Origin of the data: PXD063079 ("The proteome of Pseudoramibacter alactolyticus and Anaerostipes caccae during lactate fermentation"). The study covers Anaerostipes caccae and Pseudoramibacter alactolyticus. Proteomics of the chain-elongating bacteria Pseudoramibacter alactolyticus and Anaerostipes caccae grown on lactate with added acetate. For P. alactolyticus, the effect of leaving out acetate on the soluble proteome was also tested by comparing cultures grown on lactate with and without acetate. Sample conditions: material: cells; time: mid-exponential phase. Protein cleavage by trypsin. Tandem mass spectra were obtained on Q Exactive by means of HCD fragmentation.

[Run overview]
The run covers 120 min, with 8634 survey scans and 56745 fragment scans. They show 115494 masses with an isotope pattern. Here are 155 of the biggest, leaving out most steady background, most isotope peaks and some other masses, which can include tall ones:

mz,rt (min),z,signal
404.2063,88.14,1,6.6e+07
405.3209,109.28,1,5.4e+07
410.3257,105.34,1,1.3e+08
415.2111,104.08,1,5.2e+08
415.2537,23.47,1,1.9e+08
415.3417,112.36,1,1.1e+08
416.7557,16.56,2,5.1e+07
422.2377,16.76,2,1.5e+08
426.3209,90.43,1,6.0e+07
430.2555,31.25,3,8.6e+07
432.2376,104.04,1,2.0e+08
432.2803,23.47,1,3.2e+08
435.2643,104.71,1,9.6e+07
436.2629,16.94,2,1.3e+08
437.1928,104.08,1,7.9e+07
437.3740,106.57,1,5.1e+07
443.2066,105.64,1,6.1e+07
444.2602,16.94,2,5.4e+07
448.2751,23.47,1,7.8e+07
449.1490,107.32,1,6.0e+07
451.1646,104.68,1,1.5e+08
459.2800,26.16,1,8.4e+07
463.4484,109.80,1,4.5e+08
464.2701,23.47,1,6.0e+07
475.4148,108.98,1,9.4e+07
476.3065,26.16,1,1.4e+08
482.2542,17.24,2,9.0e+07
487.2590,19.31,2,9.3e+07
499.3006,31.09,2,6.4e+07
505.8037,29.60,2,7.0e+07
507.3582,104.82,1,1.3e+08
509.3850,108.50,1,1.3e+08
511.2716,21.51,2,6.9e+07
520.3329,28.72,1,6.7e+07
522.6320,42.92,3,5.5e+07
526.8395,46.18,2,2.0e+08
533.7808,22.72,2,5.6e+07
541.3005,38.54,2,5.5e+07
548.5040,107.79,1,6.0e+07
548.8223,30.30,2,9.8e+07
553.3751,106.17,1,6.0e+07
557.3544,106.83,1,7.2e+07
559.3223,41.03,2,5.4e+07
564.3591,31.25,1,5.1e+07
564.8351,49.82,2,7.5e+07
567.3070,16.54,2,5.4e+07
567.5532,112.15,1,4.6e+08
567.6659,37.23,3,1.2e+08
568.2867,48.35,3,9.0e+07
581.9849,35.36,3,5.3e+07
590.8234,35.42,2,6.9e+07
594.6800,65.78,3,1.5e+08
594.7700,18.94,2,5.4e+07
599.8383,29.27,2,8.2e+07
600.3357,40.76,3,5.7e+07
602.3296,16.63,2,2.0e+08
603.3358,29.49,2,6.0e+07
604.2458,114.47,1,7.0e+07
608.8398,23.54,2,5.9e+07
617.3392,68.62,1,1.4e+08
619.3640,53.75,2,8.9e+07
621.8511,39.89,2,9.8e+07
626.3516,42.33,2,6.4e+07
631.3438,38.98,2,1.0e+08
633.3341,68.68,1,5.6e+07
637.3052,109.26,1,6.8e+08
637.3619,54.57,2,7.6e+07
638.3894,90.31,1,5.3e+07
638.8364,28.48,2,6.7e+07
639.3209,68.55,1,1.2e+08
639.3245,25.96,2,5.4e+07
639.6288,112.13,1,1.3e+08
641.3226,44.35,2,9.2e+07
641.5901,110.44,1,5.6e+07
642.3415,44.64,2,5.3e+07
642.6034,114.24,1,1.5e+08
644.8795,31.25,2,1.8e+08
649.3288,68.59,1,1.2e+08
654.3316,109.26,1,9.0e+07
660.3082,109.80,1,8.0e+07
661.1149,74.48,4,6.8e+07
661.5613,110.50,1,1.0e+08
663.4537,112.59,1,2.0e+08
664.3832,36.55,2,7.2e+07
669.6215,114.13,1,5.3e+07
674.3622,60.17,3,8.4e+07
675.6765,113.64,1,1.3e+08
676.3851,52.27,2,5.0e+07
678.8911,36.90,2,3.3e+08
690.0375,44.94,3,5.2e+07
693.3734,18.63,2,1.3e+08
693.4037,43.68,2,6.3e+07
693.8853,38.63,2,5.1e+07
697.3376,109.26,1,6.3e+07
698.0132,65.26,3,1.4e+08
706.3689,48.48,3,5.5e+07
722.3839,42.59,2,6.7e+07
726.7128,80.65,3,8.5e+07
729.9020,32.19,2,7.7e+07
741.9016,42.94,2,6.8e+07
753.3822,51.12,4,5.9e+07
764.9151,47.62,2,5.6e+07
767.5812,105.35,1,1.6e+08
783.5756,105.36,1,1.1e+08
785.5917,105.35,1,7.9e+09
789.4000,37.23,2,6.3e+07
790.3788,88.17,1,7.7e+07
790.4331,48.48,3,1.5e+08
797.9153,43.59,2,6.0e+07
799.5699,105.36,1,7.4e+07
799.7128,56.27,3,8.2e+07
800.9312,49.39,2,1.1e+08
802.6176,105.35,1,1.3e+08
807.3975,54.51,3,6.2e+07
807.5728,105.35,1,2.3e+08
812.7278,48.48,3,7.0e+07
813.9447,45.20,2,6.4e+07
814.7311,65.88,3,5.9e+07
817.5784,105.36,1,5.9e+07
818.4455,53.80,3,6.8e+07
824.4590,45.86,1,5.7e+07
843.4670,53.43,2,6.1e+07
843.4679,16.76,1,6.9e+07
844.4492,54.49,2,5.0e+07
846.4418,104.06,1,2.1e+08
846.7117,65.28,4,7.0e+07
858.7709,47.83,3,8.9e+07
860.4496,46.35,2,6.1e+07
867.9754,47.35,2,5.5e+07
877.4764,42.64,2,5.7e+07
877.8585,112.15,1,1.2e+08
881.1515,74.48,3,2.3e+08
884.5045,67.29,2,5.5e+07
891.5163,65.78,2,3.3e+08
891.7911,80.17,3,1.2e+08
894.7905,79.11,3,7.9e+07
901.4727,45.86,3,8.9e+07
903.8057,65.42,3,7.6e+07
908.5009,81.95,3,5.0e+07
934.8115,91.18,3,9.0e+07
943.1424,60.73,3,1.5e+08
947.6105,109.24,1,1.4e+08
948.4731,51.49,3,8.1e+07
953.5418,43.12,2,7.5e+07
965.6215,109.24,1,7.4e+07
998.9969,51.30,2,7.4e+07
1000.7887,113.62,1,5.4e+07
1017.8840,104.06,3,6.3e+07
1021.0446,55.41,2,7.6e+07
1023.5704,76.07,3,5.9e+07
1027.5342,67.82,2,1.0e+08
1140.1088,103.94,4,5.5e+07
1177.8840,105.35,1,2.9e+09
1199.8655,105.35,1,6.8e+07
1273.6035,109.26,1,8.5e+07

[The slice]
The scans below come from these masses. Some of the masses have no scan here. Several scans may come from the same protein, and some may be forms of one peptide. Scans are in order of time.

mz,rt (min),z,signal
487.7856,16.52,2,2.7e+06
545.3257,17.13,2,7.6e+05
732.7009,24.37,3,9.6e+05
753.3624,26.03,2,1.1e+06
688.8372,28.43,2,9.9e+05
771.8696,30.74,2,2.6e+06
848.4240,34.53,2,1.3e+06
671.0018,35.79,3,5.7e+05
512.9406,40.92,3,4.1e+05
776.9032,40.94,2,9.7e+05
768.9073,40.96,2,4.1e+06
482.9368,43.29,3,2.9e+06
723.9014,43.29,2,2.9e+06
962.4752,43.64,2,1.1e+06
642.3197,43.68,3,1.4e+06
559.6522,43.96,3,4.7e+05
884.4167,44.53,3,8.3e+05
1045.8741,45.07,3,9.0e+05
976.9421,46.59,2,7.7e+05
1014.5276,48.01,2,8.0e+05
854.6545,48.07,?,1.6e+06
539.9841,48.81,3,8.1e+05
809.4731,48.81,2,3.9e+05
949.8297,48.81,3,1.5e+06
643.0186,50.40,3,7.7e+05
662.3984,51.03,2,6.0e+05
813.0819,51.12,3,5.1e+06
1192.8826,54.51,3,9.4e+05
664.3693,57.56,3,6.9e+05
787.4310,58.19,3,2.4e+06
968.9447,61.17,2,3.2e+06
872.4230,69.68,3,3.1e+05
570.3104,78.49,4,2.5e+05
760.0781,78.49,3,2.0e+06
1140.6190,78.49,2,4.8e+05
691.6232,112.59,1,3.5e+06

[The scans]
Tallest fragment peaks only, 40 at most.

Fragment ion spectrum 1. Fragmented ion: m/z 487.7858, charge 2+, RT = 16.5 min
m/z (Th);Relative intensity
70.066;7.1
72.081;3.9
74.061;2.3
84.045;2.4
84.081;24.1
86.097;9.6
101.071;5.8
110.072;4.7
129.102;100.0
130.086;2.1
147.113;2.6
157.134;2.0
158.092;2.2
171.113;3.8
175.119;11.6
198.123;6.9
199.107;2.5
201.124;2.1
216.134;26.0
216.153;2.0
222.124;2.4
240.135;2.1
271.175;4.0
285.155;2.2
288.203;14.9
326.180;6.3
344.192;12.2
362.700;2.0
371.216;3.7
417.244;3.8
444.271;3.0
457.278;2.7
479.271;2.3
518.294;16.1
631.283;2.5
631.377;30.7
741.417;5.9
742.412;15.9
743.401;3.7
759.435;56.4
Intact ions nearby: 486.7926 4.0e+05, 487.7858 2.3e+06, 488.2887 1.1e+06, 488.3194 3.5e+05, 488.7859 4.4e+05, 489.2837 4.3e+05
Proposed peptide: SKQLTELR
ID confidence: 99%
Protein: Large ribosomal subunit protein uL29 (rpmC, E6MHL8)
Ions assigned:
759.435: y6
631.377: y5
216.134: b2
84.081: immonium K-NH3
518.294: y4
742.412: y6-NH3
288.203: y2
344.192: b3
175.119: y1
86.097: immonium L/I
198.123: b2-H2O
326.180: b3-H2O
741.417: y6-H2O
101.071: immonium Q
271.175: y2-NH3
417.244: y3
371.216: y6-H2O^2
444.271: y7^2
457.278: b4
199.107: b2-NH3
84.045: immonium E-H2O
479.271: parent-NH3^2
74.061: immonium T
158.092: y1-NH3

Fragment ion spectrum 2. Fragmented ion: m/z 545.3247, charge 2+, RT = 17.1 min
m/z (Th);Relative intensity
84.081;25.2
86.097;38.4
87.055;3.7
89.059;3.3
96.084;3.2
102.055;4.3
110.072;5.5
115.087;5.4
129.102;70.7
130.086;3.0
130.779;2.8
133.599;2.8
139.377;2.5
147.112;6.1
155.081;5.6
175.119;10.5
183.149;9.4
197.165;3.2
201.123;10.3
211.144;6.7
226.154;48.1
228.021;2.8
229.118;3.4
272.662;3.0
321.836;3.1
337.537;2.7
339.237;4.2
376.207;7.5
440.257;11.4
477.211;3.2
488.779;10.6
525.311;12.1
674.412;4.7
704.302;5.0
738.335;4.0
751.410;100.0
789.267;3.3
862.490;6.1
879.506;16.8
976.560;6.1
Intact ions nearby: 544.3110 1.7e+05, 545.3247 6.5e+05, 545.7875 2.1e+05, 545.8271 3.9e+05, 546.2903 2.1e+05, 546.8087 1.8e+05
Proposed peptide: IPKPEPVGPR
ID confidence: 99%
Protein: Rubredoxin (HMP0721_1891, E6MIQ6)
Ions assigned:
751.410: y7
226.154: internal-PK
86.097: immonium L/I
84.081: immonium K-NH3
879.506: y8
525.311: y5
440.257: y8^2
488.779: y9^2
175.119: y1
183.149: a2
376.207: y7^2
211.144: b2
862.490: y8-NH3
976.560: y9
155.081: internal-GP
102.055: immonium E
339.237: b3

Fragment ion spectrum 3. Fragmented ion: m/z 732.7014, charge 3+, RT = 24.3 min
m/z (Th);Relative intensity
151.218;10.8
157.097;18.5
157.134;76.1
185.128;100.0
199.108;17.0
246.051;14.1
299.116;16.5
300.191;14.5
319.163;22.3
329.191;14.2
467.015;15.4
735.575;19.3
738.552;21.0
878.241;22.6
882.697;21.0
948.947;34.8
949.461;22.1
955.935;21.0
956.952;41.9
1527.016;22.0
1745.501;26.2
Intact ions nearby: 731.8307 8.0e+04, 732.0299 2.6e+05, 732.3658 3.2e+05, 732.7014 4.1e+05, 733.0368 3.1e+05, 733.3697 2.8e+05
Proposed peptide: unidentified

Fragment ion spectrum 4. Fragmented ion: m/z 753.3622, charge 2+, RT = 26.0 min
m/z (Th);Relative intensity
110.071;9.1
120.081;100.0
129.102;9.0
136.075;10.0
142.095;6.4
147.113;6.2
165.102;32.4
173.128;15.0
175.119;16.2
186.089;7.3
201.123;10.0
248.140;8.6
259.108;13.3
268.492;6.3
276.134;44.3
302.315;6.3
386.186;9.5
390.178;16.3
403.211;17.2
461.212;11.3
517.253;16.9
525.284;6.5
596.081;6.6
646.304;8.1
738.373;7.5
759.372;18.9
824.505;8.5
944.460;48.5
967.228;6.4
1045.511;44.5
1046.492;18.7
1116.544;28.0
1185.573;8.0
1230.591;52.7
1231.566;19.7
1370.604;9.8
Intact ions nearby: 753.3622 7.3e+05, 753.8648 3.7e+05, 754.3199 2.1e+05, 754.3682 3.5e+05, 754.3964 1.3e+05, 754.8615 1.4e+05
Proposed peptide: FQNATGQLENPMR
ID confidence: 99%
Protein: Large ribosomal subunit protein uL29 (rpmC, E6MHL8)
Ions assigned:
120.081: immonium F
1230.591: y11
944.460: y8
1045.511: y9
276.134: b2
1116.544: y10
759.372: y6
403.211: y3
517.253: y4
390.178: b3
175.119: y1
259.108: b2-NH3
461.212: b4
386.186: y3-NH3
248.140: a2
646.304: y5

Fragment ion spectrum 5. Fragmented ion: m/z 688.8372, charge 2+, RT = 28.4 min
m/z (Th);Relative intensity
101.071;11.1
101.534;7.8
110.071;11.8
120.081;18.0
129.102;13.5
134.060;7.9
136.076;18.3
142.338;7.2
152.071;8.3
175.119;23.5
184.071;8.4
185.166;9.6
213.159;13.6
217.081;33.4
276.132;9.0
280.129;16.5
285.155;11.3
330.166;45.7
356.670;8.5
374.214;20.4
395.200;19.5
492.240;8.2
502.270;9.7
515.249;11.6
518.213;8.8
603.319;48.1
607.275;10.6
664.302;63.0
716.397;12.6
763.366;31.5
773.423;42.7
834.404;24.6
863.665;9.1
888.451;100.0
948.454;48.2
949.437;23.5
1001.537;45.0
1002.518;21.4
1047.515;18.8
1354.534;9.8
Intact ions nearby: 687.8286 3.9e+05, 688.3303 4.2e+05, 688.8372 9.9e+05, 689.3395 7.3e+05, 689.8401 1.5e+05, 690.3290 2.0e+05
Proposed peptide: TDLVNAVGPDGYR
ID confidence: 90%
Protein: Ribulose bisphosphate carboxylase large chain, catalytic domain protein (HMP0721_2045, E6MJ60)
Ions assigned:
664.302: y6
948.454: y9
330.166: b3
217.081: b2
763.366: y7
834.404: y8
175.119: y1
395.200: y3
1047.515: y10
136.076: immonium Y
213.159: internal-LV
515.249: y10-H2O^2
285.155: internal-VNA
607.275: y5
185.166: internal-LV-CO

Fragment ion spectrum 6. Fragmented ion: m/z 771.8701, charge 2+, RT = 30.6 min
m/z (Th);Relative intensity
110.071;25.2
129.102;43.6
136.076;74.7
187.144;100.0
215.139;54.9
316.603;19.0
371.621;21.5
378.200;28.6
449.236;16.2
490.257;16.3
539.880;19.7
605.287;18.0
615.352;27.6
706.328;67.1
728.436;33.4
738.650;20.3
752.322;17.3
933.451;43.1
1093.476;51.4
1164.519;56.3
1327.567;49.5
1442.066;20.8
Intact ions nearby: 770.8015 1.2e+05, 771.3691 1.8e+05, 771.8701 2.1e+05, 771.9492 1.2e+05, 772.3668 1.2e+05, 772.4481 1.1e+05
Proposed peptide: TLYAC(+57.02)NITDEVSR selected as M+1
ID confidence: 99%
Protein: Ribulose bisphosphate carboxylase large chain, catalytic domain protein (HMP0721_2045, E6MJ60)
Ions assigned:
187.144: a2
136.076: immonium Y
706.328: y6
1164.519: y10
215.139: b2
1093.476: y9
1327.567: y11
933.451: y8
378.200: b3
605.287: y5
490.257: y4
449.236: b4

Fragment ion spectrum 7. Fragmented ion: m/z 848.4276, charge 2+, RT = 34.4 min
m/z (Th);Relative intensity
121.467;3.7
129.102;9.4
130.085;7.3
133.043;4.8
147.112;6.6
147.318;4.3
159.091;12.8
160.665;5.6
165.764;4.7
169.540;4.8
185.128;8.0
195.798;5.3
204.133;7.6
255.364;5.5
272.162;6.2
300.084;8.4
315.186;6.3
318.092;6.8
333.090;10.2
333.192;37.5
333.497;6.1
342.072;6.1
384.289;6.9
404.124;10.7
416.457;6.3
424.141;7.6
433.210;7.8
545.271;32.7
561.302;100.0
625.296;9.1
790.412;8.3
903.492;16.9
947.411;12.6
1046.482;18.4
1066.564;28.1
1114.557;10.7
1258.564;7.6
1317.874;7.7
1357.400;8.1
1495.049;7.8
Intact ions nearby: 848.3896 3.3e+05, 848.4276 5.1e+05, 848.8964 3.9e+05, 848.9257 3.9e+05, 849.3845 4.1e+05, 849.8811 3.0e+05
Proposed peptide: IAGC(+57.02)DIYLTQPPYGK
ID confidence: 99%
Protein: Ribulose bisphosphate carboxylase large chain, catalytic domain protein (HMP0721_2045, E6MJ60)
Ions assigned:
561.302: y5
1066.564: y9
903.492: y8
404.124: internal-AGC(+57.02)D
129.102: y1-H2O
790.412: y7
185.128: b2
204.133: y2
130.085: y1-NH3
147.112: y1
133.043: immonium C(cam)

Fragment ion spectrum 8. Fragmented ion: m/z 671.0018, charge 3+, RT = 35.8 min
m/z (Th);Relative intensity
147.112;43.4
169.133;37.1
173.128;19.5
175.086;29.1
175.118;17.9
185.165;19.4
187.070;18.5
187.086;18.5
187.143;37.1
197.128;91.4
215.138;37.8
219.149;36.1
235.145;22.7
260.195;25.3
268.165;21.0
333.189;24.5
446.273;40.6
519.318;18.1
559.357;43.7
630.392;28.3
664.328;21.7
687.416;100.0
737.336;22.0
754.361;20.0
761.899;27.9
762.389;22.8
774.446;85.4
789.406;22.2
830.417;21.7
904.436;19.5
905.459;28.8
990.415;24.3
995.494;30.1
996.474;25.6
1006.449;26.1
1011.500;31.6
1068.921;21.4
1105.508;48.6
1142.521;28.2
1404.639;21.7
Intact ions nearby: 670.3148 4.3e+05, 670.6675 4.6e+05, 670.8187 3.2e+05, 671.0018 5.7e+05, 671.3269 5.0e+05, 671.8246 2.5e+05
Proposed peptide: FWSRPTESNMSGAILTGR selected as M+1
ID confidence: 99%
Protein: BMC domain protein (HMP0721_1111, E6MGH8)
Ions assigned:
687.416: y7
774.446: y8
1105.508: b9
559.357: y5
446.273: y4
630.392: y6
333.189: y3
904.436: b7
175.118: y1

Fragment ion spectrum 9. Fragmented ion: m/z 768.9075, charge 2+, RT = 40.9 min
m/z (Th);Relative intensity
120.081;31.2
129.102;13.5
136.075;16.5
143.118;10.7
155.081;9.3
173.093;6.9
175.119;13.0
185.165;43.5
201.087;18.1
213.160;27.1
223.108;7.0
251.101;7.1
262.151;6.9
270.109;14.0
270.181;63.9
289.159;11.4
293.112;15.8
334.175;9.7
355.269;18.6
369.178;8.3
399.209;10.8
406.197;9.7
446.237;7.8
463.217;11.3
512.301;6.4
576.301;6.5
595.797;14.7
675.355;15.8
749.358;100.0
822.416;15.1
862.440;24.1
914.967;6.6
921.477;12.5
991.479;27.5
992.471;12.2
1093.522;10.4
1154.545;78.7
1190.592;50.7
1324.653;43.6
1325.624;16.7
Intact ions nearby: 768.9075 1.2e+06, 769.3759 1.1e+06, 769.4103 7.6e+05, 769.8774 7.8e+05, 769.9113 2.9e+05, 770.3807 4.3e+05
Proposed peptide: VIGIYEIPAYENR
ID confidence: 99%
Protein: Ribulose bisphosphate carboxylase large chain, catalytic domain protein (HMP0721_2045, E6MJ60)
Ions assigned:
749.358: y6
1154.545: y9
270.181: b3
1324.653: y11
185.165: a2
991.479: y8
213.160: b2
862.440: y7
136.075: immonium Y
293.112: internal-YE
175.119: y1
289.159: y2
463.217: internal-GIYE
406.197: internal-IYE
334.175: internal-GIY

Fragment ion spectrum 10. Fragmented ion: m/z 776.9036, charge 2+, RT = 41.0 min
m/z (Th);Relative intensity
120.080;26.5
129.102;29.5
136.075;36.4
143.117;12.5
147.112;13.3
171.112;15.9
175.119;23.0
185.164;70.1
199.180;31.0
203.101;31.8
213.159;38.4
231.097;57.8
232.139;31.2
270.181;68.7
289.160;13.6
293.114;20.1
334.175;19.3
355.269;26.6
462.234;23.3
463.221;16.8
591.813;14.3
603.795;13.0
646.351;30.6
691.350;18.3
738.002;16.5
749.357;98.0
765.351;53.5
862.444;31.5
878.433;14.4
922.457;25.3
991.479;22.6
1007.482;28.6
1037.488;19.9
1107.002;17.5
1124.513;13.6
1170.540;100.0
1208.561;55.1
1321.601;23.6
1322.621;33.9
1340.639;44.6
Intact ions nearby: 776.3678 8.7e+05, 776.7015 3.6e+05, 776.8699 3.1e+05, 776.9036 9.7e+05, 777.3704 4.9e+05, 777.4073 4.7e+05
Against scan 9, the neutral mass is about 15.99 Da heavier. Recurring here: scan 9's b2, b3, y1 and y2. Moved by the same mass: that scan's y6 to 765.351, y7 to 878.433, y8 to 1007.482, y9 to 1170.540, y11 to 1340.639.
Proposed peptide: VIGIYEIP(+15.99)AYENR
ID confidence: 65%
Protein: Ribulose bisphosphate carboxylase large chain, catalytic domain protein (HMP0721_2045, E6MJ60), if the peptide is right
Ions assigned:
1170.540: y9
185.164: a2
270.181: b3
765.351: y6
1340.639: y11
213.159: b2
136.075: immonium Y
1322.621: y11-H2O
1007.482: y8
175.119: y1
293.114: internal-YE
334.175: internal-GIY
463.221: internal-GIYE
171.112: internal-IG
878.433: y7
289.160: y2
143.117: internal-IG-CO

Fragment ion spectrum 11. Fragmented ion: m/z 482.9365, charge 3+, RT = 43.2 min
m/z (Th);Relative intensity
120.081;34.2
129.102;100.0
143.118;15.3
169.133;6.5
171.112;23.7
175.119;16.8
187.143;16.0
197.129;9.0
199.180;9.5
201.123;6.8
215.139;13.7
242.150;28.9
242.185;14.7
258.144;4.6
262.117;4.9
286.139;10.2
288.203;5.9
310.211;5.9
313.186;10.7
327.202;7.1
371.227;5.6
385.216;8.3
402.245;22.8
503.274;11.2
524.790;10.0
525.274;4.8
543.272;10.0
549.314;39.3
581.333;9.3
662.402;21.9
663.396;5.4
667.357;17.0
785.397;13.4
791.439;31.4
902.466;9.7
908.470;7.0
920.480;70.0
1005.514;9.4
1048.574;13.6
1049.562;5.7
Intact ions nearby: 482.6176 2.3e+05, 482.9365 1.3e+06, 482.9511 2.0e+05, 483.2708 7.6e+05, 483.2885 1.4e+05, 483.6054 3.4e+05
Proposed peptide: LGDLKEELFNLR
ID confidence: 99%
Protein: Large ribosomal subunit protein uL29 (rpmC, E6MHL8)
Ions assigned:
920.480: y7
549.314: y4
120.081: immonium F
791.439: y6
171.112: b2
402.245: y3
662.402: y5
667.357: y11^2
175.119: y1
143.118: a2
242.185: internal-LK
1048.574: y8
785.397: b7
286.139: b3
524.790: y8^2
902.466: y7-H2O
581.333: y9^2
385.216: y3-NH3
288.203: y2
371.227: internal-LKE
262.117: internal-FN
258.144: a3

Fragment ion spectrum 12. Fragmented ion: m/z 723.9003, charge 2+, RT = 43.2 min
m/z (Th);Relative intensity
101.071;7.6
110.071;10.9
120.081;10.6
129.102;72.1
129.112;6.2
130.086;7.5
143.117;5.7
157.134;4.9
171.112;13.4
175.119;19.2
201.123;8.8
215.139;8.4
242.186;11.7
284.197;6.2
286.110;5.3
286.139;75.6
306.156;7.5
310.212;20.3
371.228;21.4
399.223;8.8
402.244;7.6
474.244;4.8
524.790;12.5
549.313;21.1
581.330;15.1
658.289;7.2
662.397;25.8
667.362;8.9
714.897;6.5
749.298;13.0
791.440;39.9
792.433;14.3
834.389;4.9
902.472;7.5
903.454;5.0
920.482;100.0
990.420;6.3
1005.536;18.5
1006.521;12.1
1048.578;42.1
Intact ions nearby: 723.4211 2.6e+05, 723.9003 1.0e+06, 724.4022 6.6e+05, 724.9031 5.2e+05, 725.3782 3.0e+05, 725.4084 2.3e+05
Same neutral mass as scan 11, at another charge and at about the same time. Shared peaks include that scan's y4, y5, y6, y7, y8, y8^2, y9^2 and y11^2.
Proposed peptide: LGDLKEELFNLR
ID confidence: 99%
Protein: Large ribosomal subunit protein uL29 (rpmC, E6MHL8)
Ions assigned:
920.482: y7
286.139: b3
1048.578: y8
791.440: y6
662.397: y5
371.228: a4
549.313: y4
175.119: y1
581.330: y9^2
171.112: b2
524.790: y8^2
242.186: internal-LK
120.081: immonium F
667.362: y11^2
399.223: b4
402.244: y3
902.472: y7-H2O
714.897: parent-H2O^2
129.112: immonium R
143.117: a2
903.454: y7-NH3

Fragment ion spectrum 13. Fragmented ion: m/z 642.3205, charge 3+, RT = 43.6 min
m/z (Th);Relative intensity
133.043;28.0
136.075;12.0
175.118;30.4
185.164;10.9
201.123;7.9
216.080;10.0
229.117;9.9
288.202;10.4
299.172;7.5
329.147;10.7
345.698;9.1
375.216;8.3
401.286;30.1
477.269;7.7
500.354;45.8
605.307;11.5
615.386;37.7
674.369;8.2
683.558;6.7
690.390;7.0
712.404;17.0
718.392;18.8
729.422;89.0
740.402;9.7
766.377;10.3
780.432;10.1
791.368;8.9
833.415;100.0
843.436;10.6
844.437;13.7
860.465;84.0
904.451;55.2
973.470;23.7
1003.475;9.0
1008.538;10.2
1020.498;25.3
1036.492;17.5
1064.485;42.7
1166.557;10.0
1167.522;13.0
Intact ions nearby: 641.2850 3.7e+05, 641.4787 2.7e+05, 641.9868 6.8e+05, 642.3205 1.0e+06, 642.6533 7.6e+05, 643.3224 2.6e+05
Proposed peptide: AFRETIDAC(+57.02)MNDVLLR selected as M+1
ID confidence: 99%
Protein: Ribulose bisphosphate carboxylase large chain, catalytic domain protein (HMP0721_2045, E6MJ60)
Ions assigned:
833.415: b7
729.422: y6
860.465: y7
904.451: b8
500.354: y4
1064.485: b9
615.386: y5
175.118: y1
401.286: y3
133.043: immonium C(cam)
1020.498: y8
718.392: b6
1036.492: a9
712.404: y6-NH3
844.437: y7-NH3 13C
605.307: b5
329.147: internal-NDV
843.436: y7-NH3
288.202: y2
766.377: y13-H2O^2
229.117: internal-ID
1003.475: y8-NH3
375.216: b3
201.123: internal-ID-CO
690.390: a6

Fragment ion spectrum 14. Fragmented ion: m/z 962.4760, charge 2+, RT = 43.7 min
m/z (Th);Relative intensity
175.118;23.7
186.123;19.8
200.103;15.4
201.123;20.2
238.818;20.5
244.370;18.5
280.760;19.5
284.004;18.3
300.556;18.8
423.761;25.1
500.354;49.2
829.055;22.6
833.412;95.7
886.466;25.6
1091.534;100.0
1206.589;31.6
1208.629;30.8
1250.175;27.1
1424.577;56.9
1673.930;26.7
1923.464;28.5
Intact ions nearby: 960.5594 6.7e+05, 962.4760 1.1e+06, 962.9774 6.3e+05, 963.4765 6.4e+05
Proposed peptide: AFRETIDAC(+57.02)MNDVLLR
ID confidence: 60%
Protein: Ribulose bisphosphate carboxylase large chain, catalytic domain protein (HMP0721_2045, E6MJ60), if the peptide is right
Ions assigned:
1091.534: y9
833.412: b7
1424.577: b12
500.354: y4
175.118: y1

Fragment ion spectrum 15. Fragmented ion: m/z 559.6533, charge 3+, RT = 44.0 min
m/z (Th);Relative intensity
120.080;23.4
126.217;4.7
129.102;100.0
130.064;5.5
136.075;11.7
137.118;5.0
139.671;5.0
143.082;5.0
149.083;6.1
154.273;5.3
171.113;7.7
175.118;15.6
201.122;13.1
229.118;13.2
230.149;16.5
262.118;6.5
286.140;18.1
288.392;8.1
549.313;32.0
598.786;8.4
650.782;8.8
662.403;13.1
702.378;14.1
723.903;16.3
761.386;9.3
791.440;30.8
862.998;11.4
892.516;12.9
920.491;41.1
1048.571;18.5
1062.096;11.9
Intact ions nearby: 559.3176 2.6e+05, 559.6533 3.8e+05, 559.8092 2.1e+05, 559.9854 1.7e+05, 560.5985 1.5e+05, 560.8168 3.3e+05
Proposed peptide: TKLGDLKEELFNLR selected as M+1
ID confidence: 99%
Protein: Large ribosomal subunit protein uL29 (rpmC, E6MHL8)
Ions assigned:
920.491: y7
549.313: y4
791.440: y6
120.080: immonium F
1048.571: y8
286.140: internal-LGD
230.149: b2
723.903: y12^2
175.118: y1
229.118: internal-DL
201.122: internal-DL-CO
662.403: y5
171.113: internal-LG
262.118: internal-FN

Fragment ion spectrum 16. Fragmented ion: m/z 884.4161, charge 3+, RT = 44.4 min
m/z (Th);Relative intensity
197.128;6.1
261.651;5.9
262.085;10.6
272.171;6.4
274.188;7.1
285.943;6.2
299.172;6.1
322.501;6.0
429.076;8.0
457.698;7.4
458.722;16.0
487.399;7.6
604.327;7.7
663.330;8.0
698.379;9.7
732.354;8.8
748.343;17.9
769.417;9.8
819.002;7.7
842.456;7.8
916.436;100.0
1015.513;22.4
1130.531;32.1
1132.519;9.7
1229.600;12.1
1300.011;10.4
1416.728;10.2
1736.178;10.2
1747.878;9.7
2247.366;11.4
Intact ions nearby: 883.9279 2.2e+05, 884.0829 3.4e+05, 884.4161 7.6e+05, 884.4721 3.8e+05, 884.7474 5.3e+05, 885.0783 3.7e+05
Proposed peptide: M(+15.99)NSIGIEQTTGSWVDVPAETDEVR selected as M+1
ID confidence: 85%
Protein: Ribulose bisphosphate carboxylase large chain, catalytic domain protein (HMP0721_2045, E6MJ60)
Ions assigned:
916.436: y8
1130.531: y10
1015.513: y9
748.343: y6
458.722: y8^2
1229.600: y11
262.085: b2
274.188: y2
197.128: internal-VP

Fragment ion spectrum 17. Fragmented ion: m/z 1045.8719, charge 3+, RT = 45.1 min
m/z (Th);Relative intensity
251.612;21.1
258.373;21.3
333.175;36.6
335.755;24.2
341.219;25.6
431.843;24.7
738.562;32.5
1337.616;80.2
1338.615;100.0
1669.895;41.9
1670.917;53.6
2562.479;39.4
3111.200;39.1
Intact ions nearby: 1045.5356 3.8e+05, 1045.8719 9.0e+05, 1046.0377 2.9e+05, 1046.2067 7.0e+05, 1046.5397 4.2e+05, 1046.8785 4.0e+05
Proposed peptide: ILNVYDRPLLNNMIKPC(+57.02)TGYTPEVGEK selected as M+1
ID confidence: 50%
Protein: Ribulose bisphosphate carboxylase large chain, catalytic domain protein (HMP0721_2045, E6MJ60), if the peptide is right
Ions assigned:
1338.615: y12 13C
1337.616: y12
1669.895: b14
333.175: y3
341.219: b3

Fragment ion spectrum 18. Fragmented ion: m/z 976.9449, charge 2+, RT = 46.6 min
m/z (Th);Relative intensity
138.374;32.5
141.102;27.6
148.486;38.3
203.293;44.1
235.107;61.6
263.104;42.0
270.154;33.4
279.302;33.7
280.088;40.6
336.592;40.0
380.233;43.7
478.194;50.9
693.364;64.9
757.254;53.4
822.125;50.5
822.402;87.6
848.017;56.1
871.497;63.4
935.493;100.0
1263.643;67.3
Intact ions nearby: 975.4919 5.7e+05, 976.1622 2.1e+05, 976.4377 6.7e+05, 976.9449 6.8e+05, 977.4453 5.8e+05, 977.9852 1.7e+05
Proposed peptide: FDNTFDNYIENM(+15.99)ITAK selected as M+1
ID confidence: 90%
Protein: Ribulose bisphosphate carboxylase large chain, catalytic domain protein (HMP0721_2045, E6MJ60)
Ions assigned:
935.493: y8
822.402: y7
693.364: y6
871.497: y8-CH4SO
235.107: a2
478.194: b4
263.104: b2

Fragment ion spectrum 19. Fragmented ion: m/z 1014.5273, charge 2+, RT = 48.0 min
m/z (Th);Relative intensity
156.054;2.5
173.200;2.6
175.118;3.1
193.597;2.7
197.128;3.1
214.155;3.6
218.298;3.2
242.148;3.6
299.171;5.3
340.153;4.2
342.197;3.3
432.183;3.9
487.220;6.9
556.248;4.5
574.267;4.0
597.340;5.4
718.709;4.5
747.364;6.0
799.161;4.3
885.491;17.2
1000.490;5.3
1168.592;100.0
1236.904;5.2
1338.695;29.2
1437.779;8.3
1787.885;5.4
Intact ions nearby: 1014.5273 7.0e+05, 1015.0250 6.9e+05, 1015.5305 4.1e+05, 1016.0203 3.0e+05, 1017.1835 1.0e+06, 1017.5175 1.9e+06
Proposed peptide: QIDFSVGIPADTPIAQAER
ID confidence: 90%
Protein: Rubredoxin (HMP0721_1891, E6MIQ6)
Ions assigned:
1168.592: y11
1338.695: y13
1437.779: y14
487.220: b4-NH3
747.364: b7
1000.490: y9
340.153: b3-NH3
242.148: b2
214.155: a2
175.118: y1

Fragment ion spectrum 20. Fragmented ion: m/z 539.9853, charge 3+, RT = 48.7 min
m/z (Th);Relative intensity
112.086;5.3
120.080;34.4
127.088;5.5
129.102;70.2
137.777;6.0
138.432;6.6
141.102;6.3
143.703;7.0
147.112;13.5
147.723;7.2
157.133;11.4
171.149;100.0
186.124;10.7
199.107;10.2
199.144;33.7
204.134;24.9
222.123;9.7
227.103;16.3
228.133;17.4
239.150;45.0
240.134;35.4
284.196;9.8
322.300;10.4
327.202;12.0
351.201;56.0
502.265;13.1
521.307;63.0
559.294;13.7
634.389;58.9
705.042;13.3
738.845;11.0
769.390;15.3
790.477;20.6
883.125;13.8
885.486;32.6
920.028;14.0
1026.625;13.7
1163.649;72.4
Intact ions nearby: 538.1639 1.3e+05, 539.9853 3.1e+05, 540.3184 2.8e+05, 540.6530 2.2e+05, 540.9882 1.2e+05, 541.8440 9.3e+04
Proposed peptide: VVQKPEFGVLGIFGK
ID confidence: 99%
Protein: RNA-binding protein KhpB (khpB, E6MIM2)
Ions assigned:
171.149: a2
1163.649: y11
129.102: y1-H2O
521.307: y5
634.389: y6
351.201: y3
120.080: immonium F
199.144: b2
885.486: b8
204.134: y2
790.477: y8
228.133: internal-VQ
227.103: internal-PE
147.112: y1
502.265: internal-KPEF
327.202: b3
186.124: y2-H2O
199.107: internal-PE-CO
284.196: internal-LGI

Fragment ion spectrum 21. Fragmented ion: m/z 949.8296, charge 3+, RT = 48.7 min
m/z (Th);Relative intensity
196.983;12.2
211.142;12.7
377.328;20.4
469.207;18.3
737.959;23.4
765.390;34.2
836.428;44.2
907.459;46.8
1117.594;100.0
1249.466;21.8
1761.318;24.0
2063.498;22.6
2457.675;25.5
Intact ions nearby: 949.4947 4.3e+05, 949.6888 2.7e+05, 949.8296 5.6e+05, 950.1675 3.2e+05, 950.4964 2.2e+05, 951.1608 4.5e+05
Proposed peptide: VDGGTGVILSAHTSLGTYPIAAFGSQAQK selected as M+1
ID confidence: 60%
Protein: Rubredoxin (HMP0721_1891, E6MIQ6), if the peptide is right
Ions assigned:
1117.594: y11
907.459: y9
836.428: y8
765.390: y7
469.207: b6-H2O
211.142: internal-PI

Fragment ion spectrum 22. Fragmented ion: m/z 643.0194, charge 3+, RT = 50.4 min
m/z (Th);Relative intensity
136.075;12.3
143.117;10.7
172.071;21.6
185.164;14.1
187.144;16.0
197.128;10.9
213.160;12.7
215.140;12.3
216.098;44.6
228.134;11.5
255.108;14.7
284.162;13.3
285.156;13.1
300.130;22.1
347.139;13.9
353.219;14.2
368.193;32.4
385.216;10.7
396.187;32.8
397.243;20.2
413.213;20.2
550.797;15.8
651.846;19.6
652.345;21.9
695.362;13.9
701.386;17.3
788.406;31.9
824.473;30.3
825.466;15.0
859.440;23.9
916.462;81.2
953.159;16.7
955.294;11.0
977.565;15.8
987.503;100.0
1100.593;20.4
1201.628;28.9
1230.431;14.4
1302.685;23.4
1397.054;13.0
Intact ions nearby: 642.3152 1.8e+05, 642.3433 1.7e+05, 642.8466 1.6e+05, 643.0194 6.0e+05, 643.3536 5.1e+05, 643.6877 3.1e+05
Proposed peptide: GAGNIIVTTIAGAHETVFR
ID confidence: 99%
Protein: NAD/NADP octopine/nopaline dehydrogenase, alpha-helical domain protein (HMP0721_1931, E6MIU6)
Ions assigned:
987.503: y9
916.462: y8
396.187: b5-NH3
788.406: y6
1201.628: y11
859.440: y7
1302.685: y12
300.130: b4
652.345: y12^2 13C
172.071: internal-GN
1100.593: y10
413.213: b5
651.846: y12^2
701.386: y13^2
187.144: internal-TI-CO
550.797: y10^2
185.164: internal-IV-CO
285.156: internal-GNI
213.160: internal-IV
215.140: internal-TI
228.134: internal-NI
197.128: internal-TI-H2O

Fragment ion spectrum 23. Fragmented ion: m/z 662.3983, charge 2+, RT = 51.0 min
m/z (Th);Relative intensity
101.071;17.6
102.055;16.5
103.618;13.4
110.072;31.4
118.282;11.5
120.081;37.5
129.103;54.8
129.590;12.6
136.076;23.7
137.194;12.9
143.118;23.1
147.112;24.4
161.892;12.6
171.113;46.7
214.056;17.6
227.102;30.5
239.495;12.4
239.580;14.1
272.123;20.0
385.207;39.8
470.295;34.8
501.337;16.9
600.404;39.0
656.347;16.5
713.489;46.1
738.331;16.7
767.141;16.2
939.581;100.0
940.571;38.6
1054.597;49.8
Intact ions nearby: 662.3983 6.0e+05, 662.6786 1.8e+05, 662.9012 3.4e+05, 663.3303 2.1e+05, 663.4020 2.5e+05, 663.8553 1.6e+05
Proposed peptide: LGVDPEIVLQLK
ID confidence: 99%
Protein: HD domain protein (HMP0721_1774, E6MID9)
Ions assigned:
939.581: y8
129.103: y1-H2O
171.113: b2
713.489: y6
385.207: b4
600.404: y5
470.295: y8^2
227.102: internal-PE
147.112: y1
143.118: a2
272.123: internal-GVD
101.071: immonium Q
501.337: y4
102.055: immonium E

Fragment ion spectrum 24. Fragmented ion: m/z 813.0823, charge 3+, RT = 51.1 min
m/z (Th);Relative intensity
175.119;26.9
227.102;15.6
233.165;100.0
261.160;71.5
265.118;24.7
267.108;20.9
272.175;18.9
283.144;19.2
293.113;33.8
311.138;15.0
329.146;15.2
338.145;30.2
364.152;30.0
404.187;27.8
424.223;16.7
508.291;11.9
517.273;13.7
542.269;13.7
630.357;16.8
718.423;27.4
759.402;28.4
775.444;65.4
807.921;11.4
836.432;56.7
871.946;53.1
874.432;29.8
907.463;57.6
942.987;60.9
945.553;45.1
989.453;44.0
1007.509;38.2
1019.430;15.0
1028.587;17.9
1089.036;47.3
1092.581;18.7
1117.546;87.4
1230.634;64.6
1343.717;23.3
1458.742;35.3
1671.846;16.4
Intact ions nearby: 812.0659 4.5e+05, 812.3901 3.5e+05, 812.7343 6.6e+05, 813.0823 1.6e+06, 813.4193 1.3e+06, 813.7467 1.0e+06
Proposed peptide: LFYEAAAGGVDIIKDDELIGGDR
ID confidence: 99%
Protein: Ribulose bisphosphate carboxylase large chain, catalytic domain protein (HMP0721_2045, E6MJ60)
Ions assigned:
233.165: a2
1117.546: y10
261.160: b2
1230.634: y11
942.987: y19^2
907.463: y18^2
836.432: y16^2
871.946: y17^2
1089.036: y21^2
989.453: y9
1007.509: y20^2
1458.742: y13
293.113: internal-YE
364.152: internal-YEA
874.432: y8
759.402: y7
404.187: y4
175.119: y1
265.118: internal-YE-CO
1343.717: y12
283.144: internal-FY-CO
630.357: y6
424.223: b3
1671.846: y16
329.146: internal-GGVD
311.138: internal-FY
517.273: y5
807.921: y15^2
Probably mixed in: WIGGTSAGC(+57.02)EPEVM(+15.99)GLGPIYAVR, charge 3, m/z 812.73; its peaks: y4 508.291, y6 718.423, y7 775.444, y9 945.553, b10 1019.430, y10 1092.581

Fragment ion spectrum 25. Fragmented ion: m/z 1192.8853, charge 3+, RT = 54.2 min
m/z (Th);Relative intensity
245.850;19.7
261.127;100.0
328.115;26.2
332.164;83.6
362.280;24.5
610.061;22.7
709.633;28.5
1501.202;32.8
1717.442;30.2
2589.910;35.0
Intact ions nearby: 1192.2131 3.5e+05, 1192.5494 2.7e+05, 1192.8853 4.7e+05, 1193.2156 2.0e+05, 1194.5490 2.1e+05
Proposed peptide: M(+15.99)LAEDPDITVPILGHSC(+57.02)FNGAFTSSPYQGMSSK selected as M+3
ID confidence: 40%
Lower-ranked matches: M(+15.99)LAEDPDITVPILGHSC(+57.02)FN(+0.98)GAFTSSPYQGMSSK selected as M+2 [20%]
The extra dalton could be deamidation or an isotope peak.
Protein: Ribulose bisphosphate carboxylase large chain, catalytic domain protein (HMP0721_2045, E6MJ60), if the peptide is right
Ions assigned for the leading candidate:
261.127: b2
332.164: b3
328.115: internal-DPD

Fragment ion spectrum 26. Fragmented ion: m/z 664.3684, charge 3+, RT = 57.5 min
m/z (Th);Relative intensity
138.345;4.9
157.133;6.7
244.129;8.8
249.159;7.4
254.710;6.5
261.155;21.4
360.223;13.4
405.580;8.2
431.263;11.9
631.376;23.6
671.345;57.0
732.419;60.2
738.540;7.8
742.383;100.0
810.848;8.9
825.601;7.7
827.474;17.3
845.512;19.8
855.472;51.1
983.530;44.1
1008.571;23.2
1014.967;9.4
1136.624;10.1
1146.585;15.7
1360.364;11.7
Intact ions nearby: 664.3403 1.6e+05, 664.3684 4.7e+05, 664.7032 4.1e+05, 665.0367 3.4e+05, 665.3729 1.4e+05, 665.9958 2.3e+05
Proposed peptide: RGQTLDAIQYLTSLAVNK
ID confidence: 99%
Protein: RNA-binding protein KhpB (khpB, E6MIM2)
Ions assigned:
742.383: b7
732.419: y7
671.345: b6
855.472: b8
983.530: b9
631.376: y6
1008.571: y9
261.155: y2
845.512: y8
827.474: a8
1146.585: b10
360.223: y3
431.263: y4
1136.624: y10
244.129: y2-NH3

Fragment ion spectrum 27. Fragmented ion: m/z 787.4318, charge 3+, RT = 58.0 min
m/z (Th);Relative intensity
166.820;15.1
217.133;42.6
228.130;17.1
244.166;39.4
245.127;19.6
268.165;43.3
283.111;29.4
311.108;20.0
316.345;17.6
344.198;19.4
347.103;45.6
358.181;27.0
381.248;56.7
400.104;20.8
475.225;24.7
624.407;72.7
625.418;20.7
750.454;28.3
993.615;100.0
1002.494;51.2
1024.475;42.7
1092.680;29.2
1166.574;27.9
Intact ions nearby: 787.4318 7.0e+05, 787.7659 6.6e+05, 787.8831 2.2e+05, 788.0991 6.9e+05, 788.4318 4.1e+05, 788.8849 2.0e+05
Proposed peptide: M(+15.99)YDLKPM(+15.99)LPFVGGGVVPGLIPK
ID confidence: 90%
Protein: Ribulose bisphosphate carboxylase large chain, catalytic domain protein (HMP0721_2045, E6MJ60)
Ions assigned:
993.615: y11
624.407: y6
381.248: internal-PGLI
268.165: internal-PGL
1024.475: b8
217.133: internal-PF-CO
244.166: y2
283.111: a2
1092.680: y12
358.181: internal-PM(+15.99)L
311.108: b2
245.127: internal-PF
344.198: internal-PFV

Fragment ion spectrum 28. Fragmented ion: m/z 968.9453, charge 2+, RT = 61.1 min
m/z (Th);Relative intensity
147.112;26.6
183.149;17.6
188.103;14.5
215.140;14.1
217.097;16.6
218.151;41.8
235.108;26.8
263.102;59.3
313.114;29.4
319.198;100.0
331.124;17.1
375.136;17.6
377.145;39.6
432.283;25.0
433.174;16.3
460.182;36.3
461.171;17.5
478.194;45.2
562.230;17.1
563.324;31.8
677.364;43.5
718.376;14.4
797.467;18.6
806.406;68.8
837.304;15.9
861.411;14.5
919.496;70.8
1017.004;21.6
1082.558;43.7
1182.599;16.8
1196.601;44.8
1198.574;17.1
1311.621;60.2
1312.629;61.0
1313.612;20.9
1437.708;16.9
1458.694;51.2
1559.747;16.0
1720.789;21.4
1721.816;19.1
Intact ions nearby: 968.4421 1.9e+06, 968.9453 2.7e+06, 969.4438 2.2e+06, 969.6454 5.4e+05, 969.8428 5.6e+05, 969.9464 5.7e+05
Proposed peptide: FDNTFDNYIENMITAK selected as M+1
ID confidence: 99%
Protein: Ribulose bisphosphate carboxylase large chain, catalytic domain protein (HMP0721_2045, E6MJ60)
Ions assigned:
319.198: y3
919.496: y8
806.406: y7
1312.629: y11 13C
1311.621: y11
263.102: b2
1458.694: y12
478.194: b4
1196.601: y10
1082.558: y9
677.364: y6
218.151: y2
377.145: b3
460.182: b4-H2O
563.324: y5
313.114: internal-DNT-H2O
235.108: a2
147.112: y1
432.283: y4
375.136: internal-ENM
461.171: b4-NH3
331.124: internal-DNT
1559.747: y13
837.304: b7-NH3
215.140: internal-IT

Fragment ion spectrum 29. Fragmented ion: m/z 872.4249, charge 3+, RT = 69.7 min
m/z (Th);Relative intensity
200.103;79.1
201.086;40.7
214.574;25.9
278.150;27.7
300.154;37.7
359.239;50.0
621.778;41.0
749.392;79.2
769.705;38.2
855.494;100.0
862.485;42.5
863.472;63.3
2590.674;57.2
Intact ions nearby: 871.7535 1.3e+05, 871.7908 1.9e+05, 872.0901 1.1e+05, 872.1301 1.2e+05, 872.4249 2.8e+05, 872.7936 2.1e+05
Proposed peptide: GAALPASDSDDFIAAADYIGAFDAIR selected as M+2
ID confidence: 60%
Protein: NAD/NADP octopine/nopaline dehydrogenase, alpha-helical domain protein (HMP0721_1931, E6MIU6), if the peptide is right
Ions assigned:
749.392: y7
200.103: b3
359.239: y3
862.485: y8
300.154: internal-DAI

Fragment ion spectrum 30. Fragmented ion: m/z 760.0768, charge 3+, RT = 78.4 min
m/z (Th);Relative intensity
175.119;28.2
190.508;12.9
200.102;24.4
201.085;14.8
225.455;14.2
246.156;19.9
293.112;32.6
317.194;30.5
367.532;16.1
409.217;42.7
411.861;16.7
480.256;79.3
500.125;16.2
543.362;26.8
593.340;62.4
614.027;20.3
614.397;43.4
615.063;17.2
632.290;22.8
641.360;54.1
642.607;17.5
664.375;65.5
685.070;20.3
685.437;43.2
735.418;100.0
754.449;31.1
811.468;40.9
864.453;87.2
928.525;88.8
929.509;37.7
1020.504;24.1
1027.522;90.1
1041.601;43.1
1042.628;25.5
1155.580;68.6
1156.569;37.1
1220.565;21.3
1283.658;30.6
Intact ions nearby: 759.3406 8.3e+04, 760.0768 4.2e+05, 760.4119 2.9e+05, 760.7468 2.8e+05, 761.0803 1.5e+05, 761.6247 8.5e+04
Proposed peptide: IGIASQALGIAQGAYEAALAYAR
ID confidence: 99%
Protein: Rubredoxin (HMP0721_1891, E6MIQ6)
Ions assigned:
735.418: y7
1027.522: y9
864.453: y8
480.256: y4
1155.580: y11
664.375: y6
593.340: y5
641.360: b7
409.217: y3
811.468: b9
293.112: internal-YE
754.449: b8
175.119: y1
200.102: internal-QA
246.156: y2
201.085: internal-EA

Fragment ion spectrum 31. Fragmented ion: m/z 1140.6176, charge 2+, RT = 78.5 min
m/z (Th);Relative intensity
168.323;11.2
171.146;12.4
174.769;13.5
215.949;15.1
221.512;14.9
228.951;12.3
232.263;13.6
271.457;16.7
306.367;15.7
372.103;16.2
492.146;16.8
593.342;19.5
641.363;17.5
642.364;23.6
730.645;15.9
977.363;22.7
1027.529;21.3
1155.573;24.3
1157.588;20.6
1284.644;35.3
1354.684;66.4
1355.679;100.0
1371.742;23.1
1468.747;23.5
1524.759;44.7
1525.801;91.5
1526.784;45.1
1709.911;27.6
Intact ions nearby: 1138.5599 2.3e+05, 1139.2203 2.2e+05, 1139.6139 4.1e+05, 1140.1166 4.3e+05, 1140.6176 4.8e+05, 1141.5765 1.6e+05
Proposed peptide: IGIASQALGIAQGAYEAALAYAR selected as M+2
ID confidence: 90%
Protein: Rubredoxin (HMP0721_1891, E6MIQ6)
Ions assigned:
1355.679: y13 13C
1525.801: b16-H2O
1354.684: y13
1526.784: b16-NH3
1524.759: y15
1155.573: y11
642.364: b7 13C
1027.529: y9
593.342: y5
641.363: b7

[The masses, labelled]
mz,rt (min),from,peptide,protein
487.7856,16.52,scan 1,SKQLTELR,rpmC
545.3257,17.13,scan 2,IPKPEPVGPR,Rubredoxin (E6MIQ6)
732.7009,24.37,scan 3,unlabelled,-
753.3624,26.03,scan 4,FQNATGQLENPMR,rpmC
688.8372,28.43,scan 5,TDLVNAVGPDGYR,"Ribulose bisphosphate carboxylase large chain, catalytic domain protein (E6MJ60)"
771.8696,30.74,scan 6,TLYAC(+57.02)NITDEVSR selected as M+1,"Ribulose bisphosphate carboxylase large chain, catalytic domain protein (E6MJ60)"
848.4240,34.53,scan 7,IAGC(+57.02)DIYLTQPPYGK,"Ribulose bisphosphate carboxylase large chain, catalytic domain protein (E6MJ60)"
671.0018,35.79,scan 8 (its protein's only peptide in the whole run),FWSRPTESNMSGAILTGR selected as M+1,BMC domain protein (E6MGH8) (rests on one peptide)
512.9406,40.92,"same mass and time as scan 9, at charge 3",VIGIYEIPAYENR,"Ribulose bisphosphate carboxylase large chain, catalytic domain protein (E6MJ60)"
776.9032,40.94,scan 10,VIGIYEIP(+15.99)AYENR (uncertain),"Ribulose bisphosphate carboxylase large chain, catalytic domain protein (E6MJ60), if the peptide is right"
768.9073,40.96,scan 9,VIGIYEIPAYENR,"Ribulose bisphosphate carboxylase large chain, catalytic domain protein (E6MJ60)"
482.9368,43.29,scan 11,LGDLKEELFNLR,rpmC
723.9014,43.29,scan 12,LGDLKEELFNLR,rpmC
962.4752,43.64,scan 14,AFRETIDAC(+57.02)MNDVLLR (uncertain),"Ribulose bisphosphate carboxylase large chain, catalytic domain protein (E6MJ60), if the peptide is right"
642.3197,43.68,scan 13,AFRETIDAC(+57.02)MNDVLLR selected as M+1,"Ribulose bisphosphate carboxylase large chain, catalytic domain protein (E6MJ60)"
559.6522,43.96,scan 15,TKLGDLKEELFNLR selected as M+1,rpmC
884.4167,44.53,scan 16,M(+15.99)NSIGIEQTTGSWVDVPAETDEVR selected as M+1,"Ribulose bisphosphate carboxylase large chain, catalytic domain protein (E6MJ60)"
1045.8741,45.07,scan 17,ILNVYDRPLLNNMIKPC(+57.02)TGYTPEVGEK selected as M+1 (uncertain),"Ribulose bisphosphate carboxylase large chain, catalytic domain protein (E6MJ60), if the peptide is right"
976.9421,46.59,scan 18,FDNTFDNYIENM(+15.99)ITAK selected as M+1,"Ribulose bisphosphate carboxylase large chain, catalytic domain protein (E6MJ60)"
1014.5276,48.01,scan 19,QIDFSVGIPADTPIAQAER,Rubredoxin (E6MIQ6)
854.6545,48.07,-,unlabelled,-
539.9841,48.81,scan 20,VVQKPEFGVLGIFGK,khpB
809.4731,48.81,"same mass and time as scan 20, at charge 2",VVQKPEFGVLGIFGK,khpB
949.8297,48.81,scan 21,VDGGTGVILSAHTSLGTYPIAAFGSQAQK selected as M+1 (uncertain),"Rubredoxin (E6MIQ6), if the peptide is right"
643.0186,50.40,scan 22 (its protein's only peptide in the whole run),GAGNIIVTTIAGAHETVFR,"NAD/NADP octopine/nopaline dehydrogenase, alpha-helical domain protein (E6MIU6) (rests on one peptide)"
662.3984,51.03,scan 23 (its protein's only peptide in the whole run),LGVDPEIVLQLK,HD domain protein (E6MID9) (rests on one peptide)
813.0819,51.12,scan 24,LFYEAAAGGVDIIKDDELIGGDR,"Ribulose bisphosphate carboxylase large chain, catalytic domain protein (E6MJ60)"
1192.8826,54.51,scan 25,M(+15.99)LAEDPDITVPILGHSC(+57.02)FNGAFTSSPYQGMSSK selected as M+3 (only a guess),"Ribulose bisphosphate carboxylase large chain, catalytic domain protein (E6MJ60), if the peptide is right"
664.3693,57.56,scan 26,RGQTLDAIQYLTSLAVNK,khpB
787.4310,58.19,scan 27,M(+15.99)YDLKPM(+15.99)LPFVGGGVVPGLIPK,"Ribulose bisphosphate carboxylase large chain, catalytic domain protein (E6MJ60)"
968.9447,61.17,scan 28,FDNTFDNYIENMITAK selected as M+1,"Ribulose bisphosphate carboxylase large chain, catalytic domain protein (E6MJ60)"
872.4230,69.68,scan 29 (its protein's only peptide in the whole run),GAALPASDSDDFIAAADYIGAFDAIR selected as M+2 (uncertain),"NAD/NADP octopine/nopaline dehydrogenase, alpha-helical domain protein (E6MIU6), if the peptide is right (rests on one peptide)"
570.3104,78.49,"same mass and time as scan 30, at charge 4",IGIASQALGIAQGAYEAALAYAR,Rubredoxin (E6MIQ6)
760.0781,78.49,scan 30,IGIASQALGIAQGAYEAALAYAR,Rubredoxin (E6MIQ6)
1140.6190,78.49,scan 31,IGIASQALGIAQGAYEAALAYAR selected as M+2,Rubredoxin (E6MIQ6)
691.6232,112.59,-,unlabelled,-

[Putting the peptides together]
- Scans 1, 4, 11, 12 and 15: 4 peptides of Large ribosomal subunit protein uL29 (rpmC, E6MHL8). These scans cover residues 2-9 and 18-44 of its 69 residues.
- Scans 2, 19, 30 and 31: 3 peptides of Rubredoxin (HMP0721_1891, E6MIQ6). These scans cover residues 244-266, 430-448 and 581-590 of its 639 residues. Scan 21 may belong here too.
- Scans 5, 6, 7, 9, 13, 16, 18, 24, 27 and 28: 9 peptides of Ribulose bisphosphate carboxylase large chain, catalytic domain protein (HMP0721_2045, E6MJ60). These scans cover residues 43-66, 73-98, 187-209, 236-248, 318-348, 351-372 and 402-417 of its 448 residues. Scans 10, 14, 17 and 25 may belong here too.
- Scans 20 and 26: 2 peptides of RNA-binding protein KhpB (khpB, E6MIM2). These scans cover residues 36-50 and 156-173 of its 262 residues.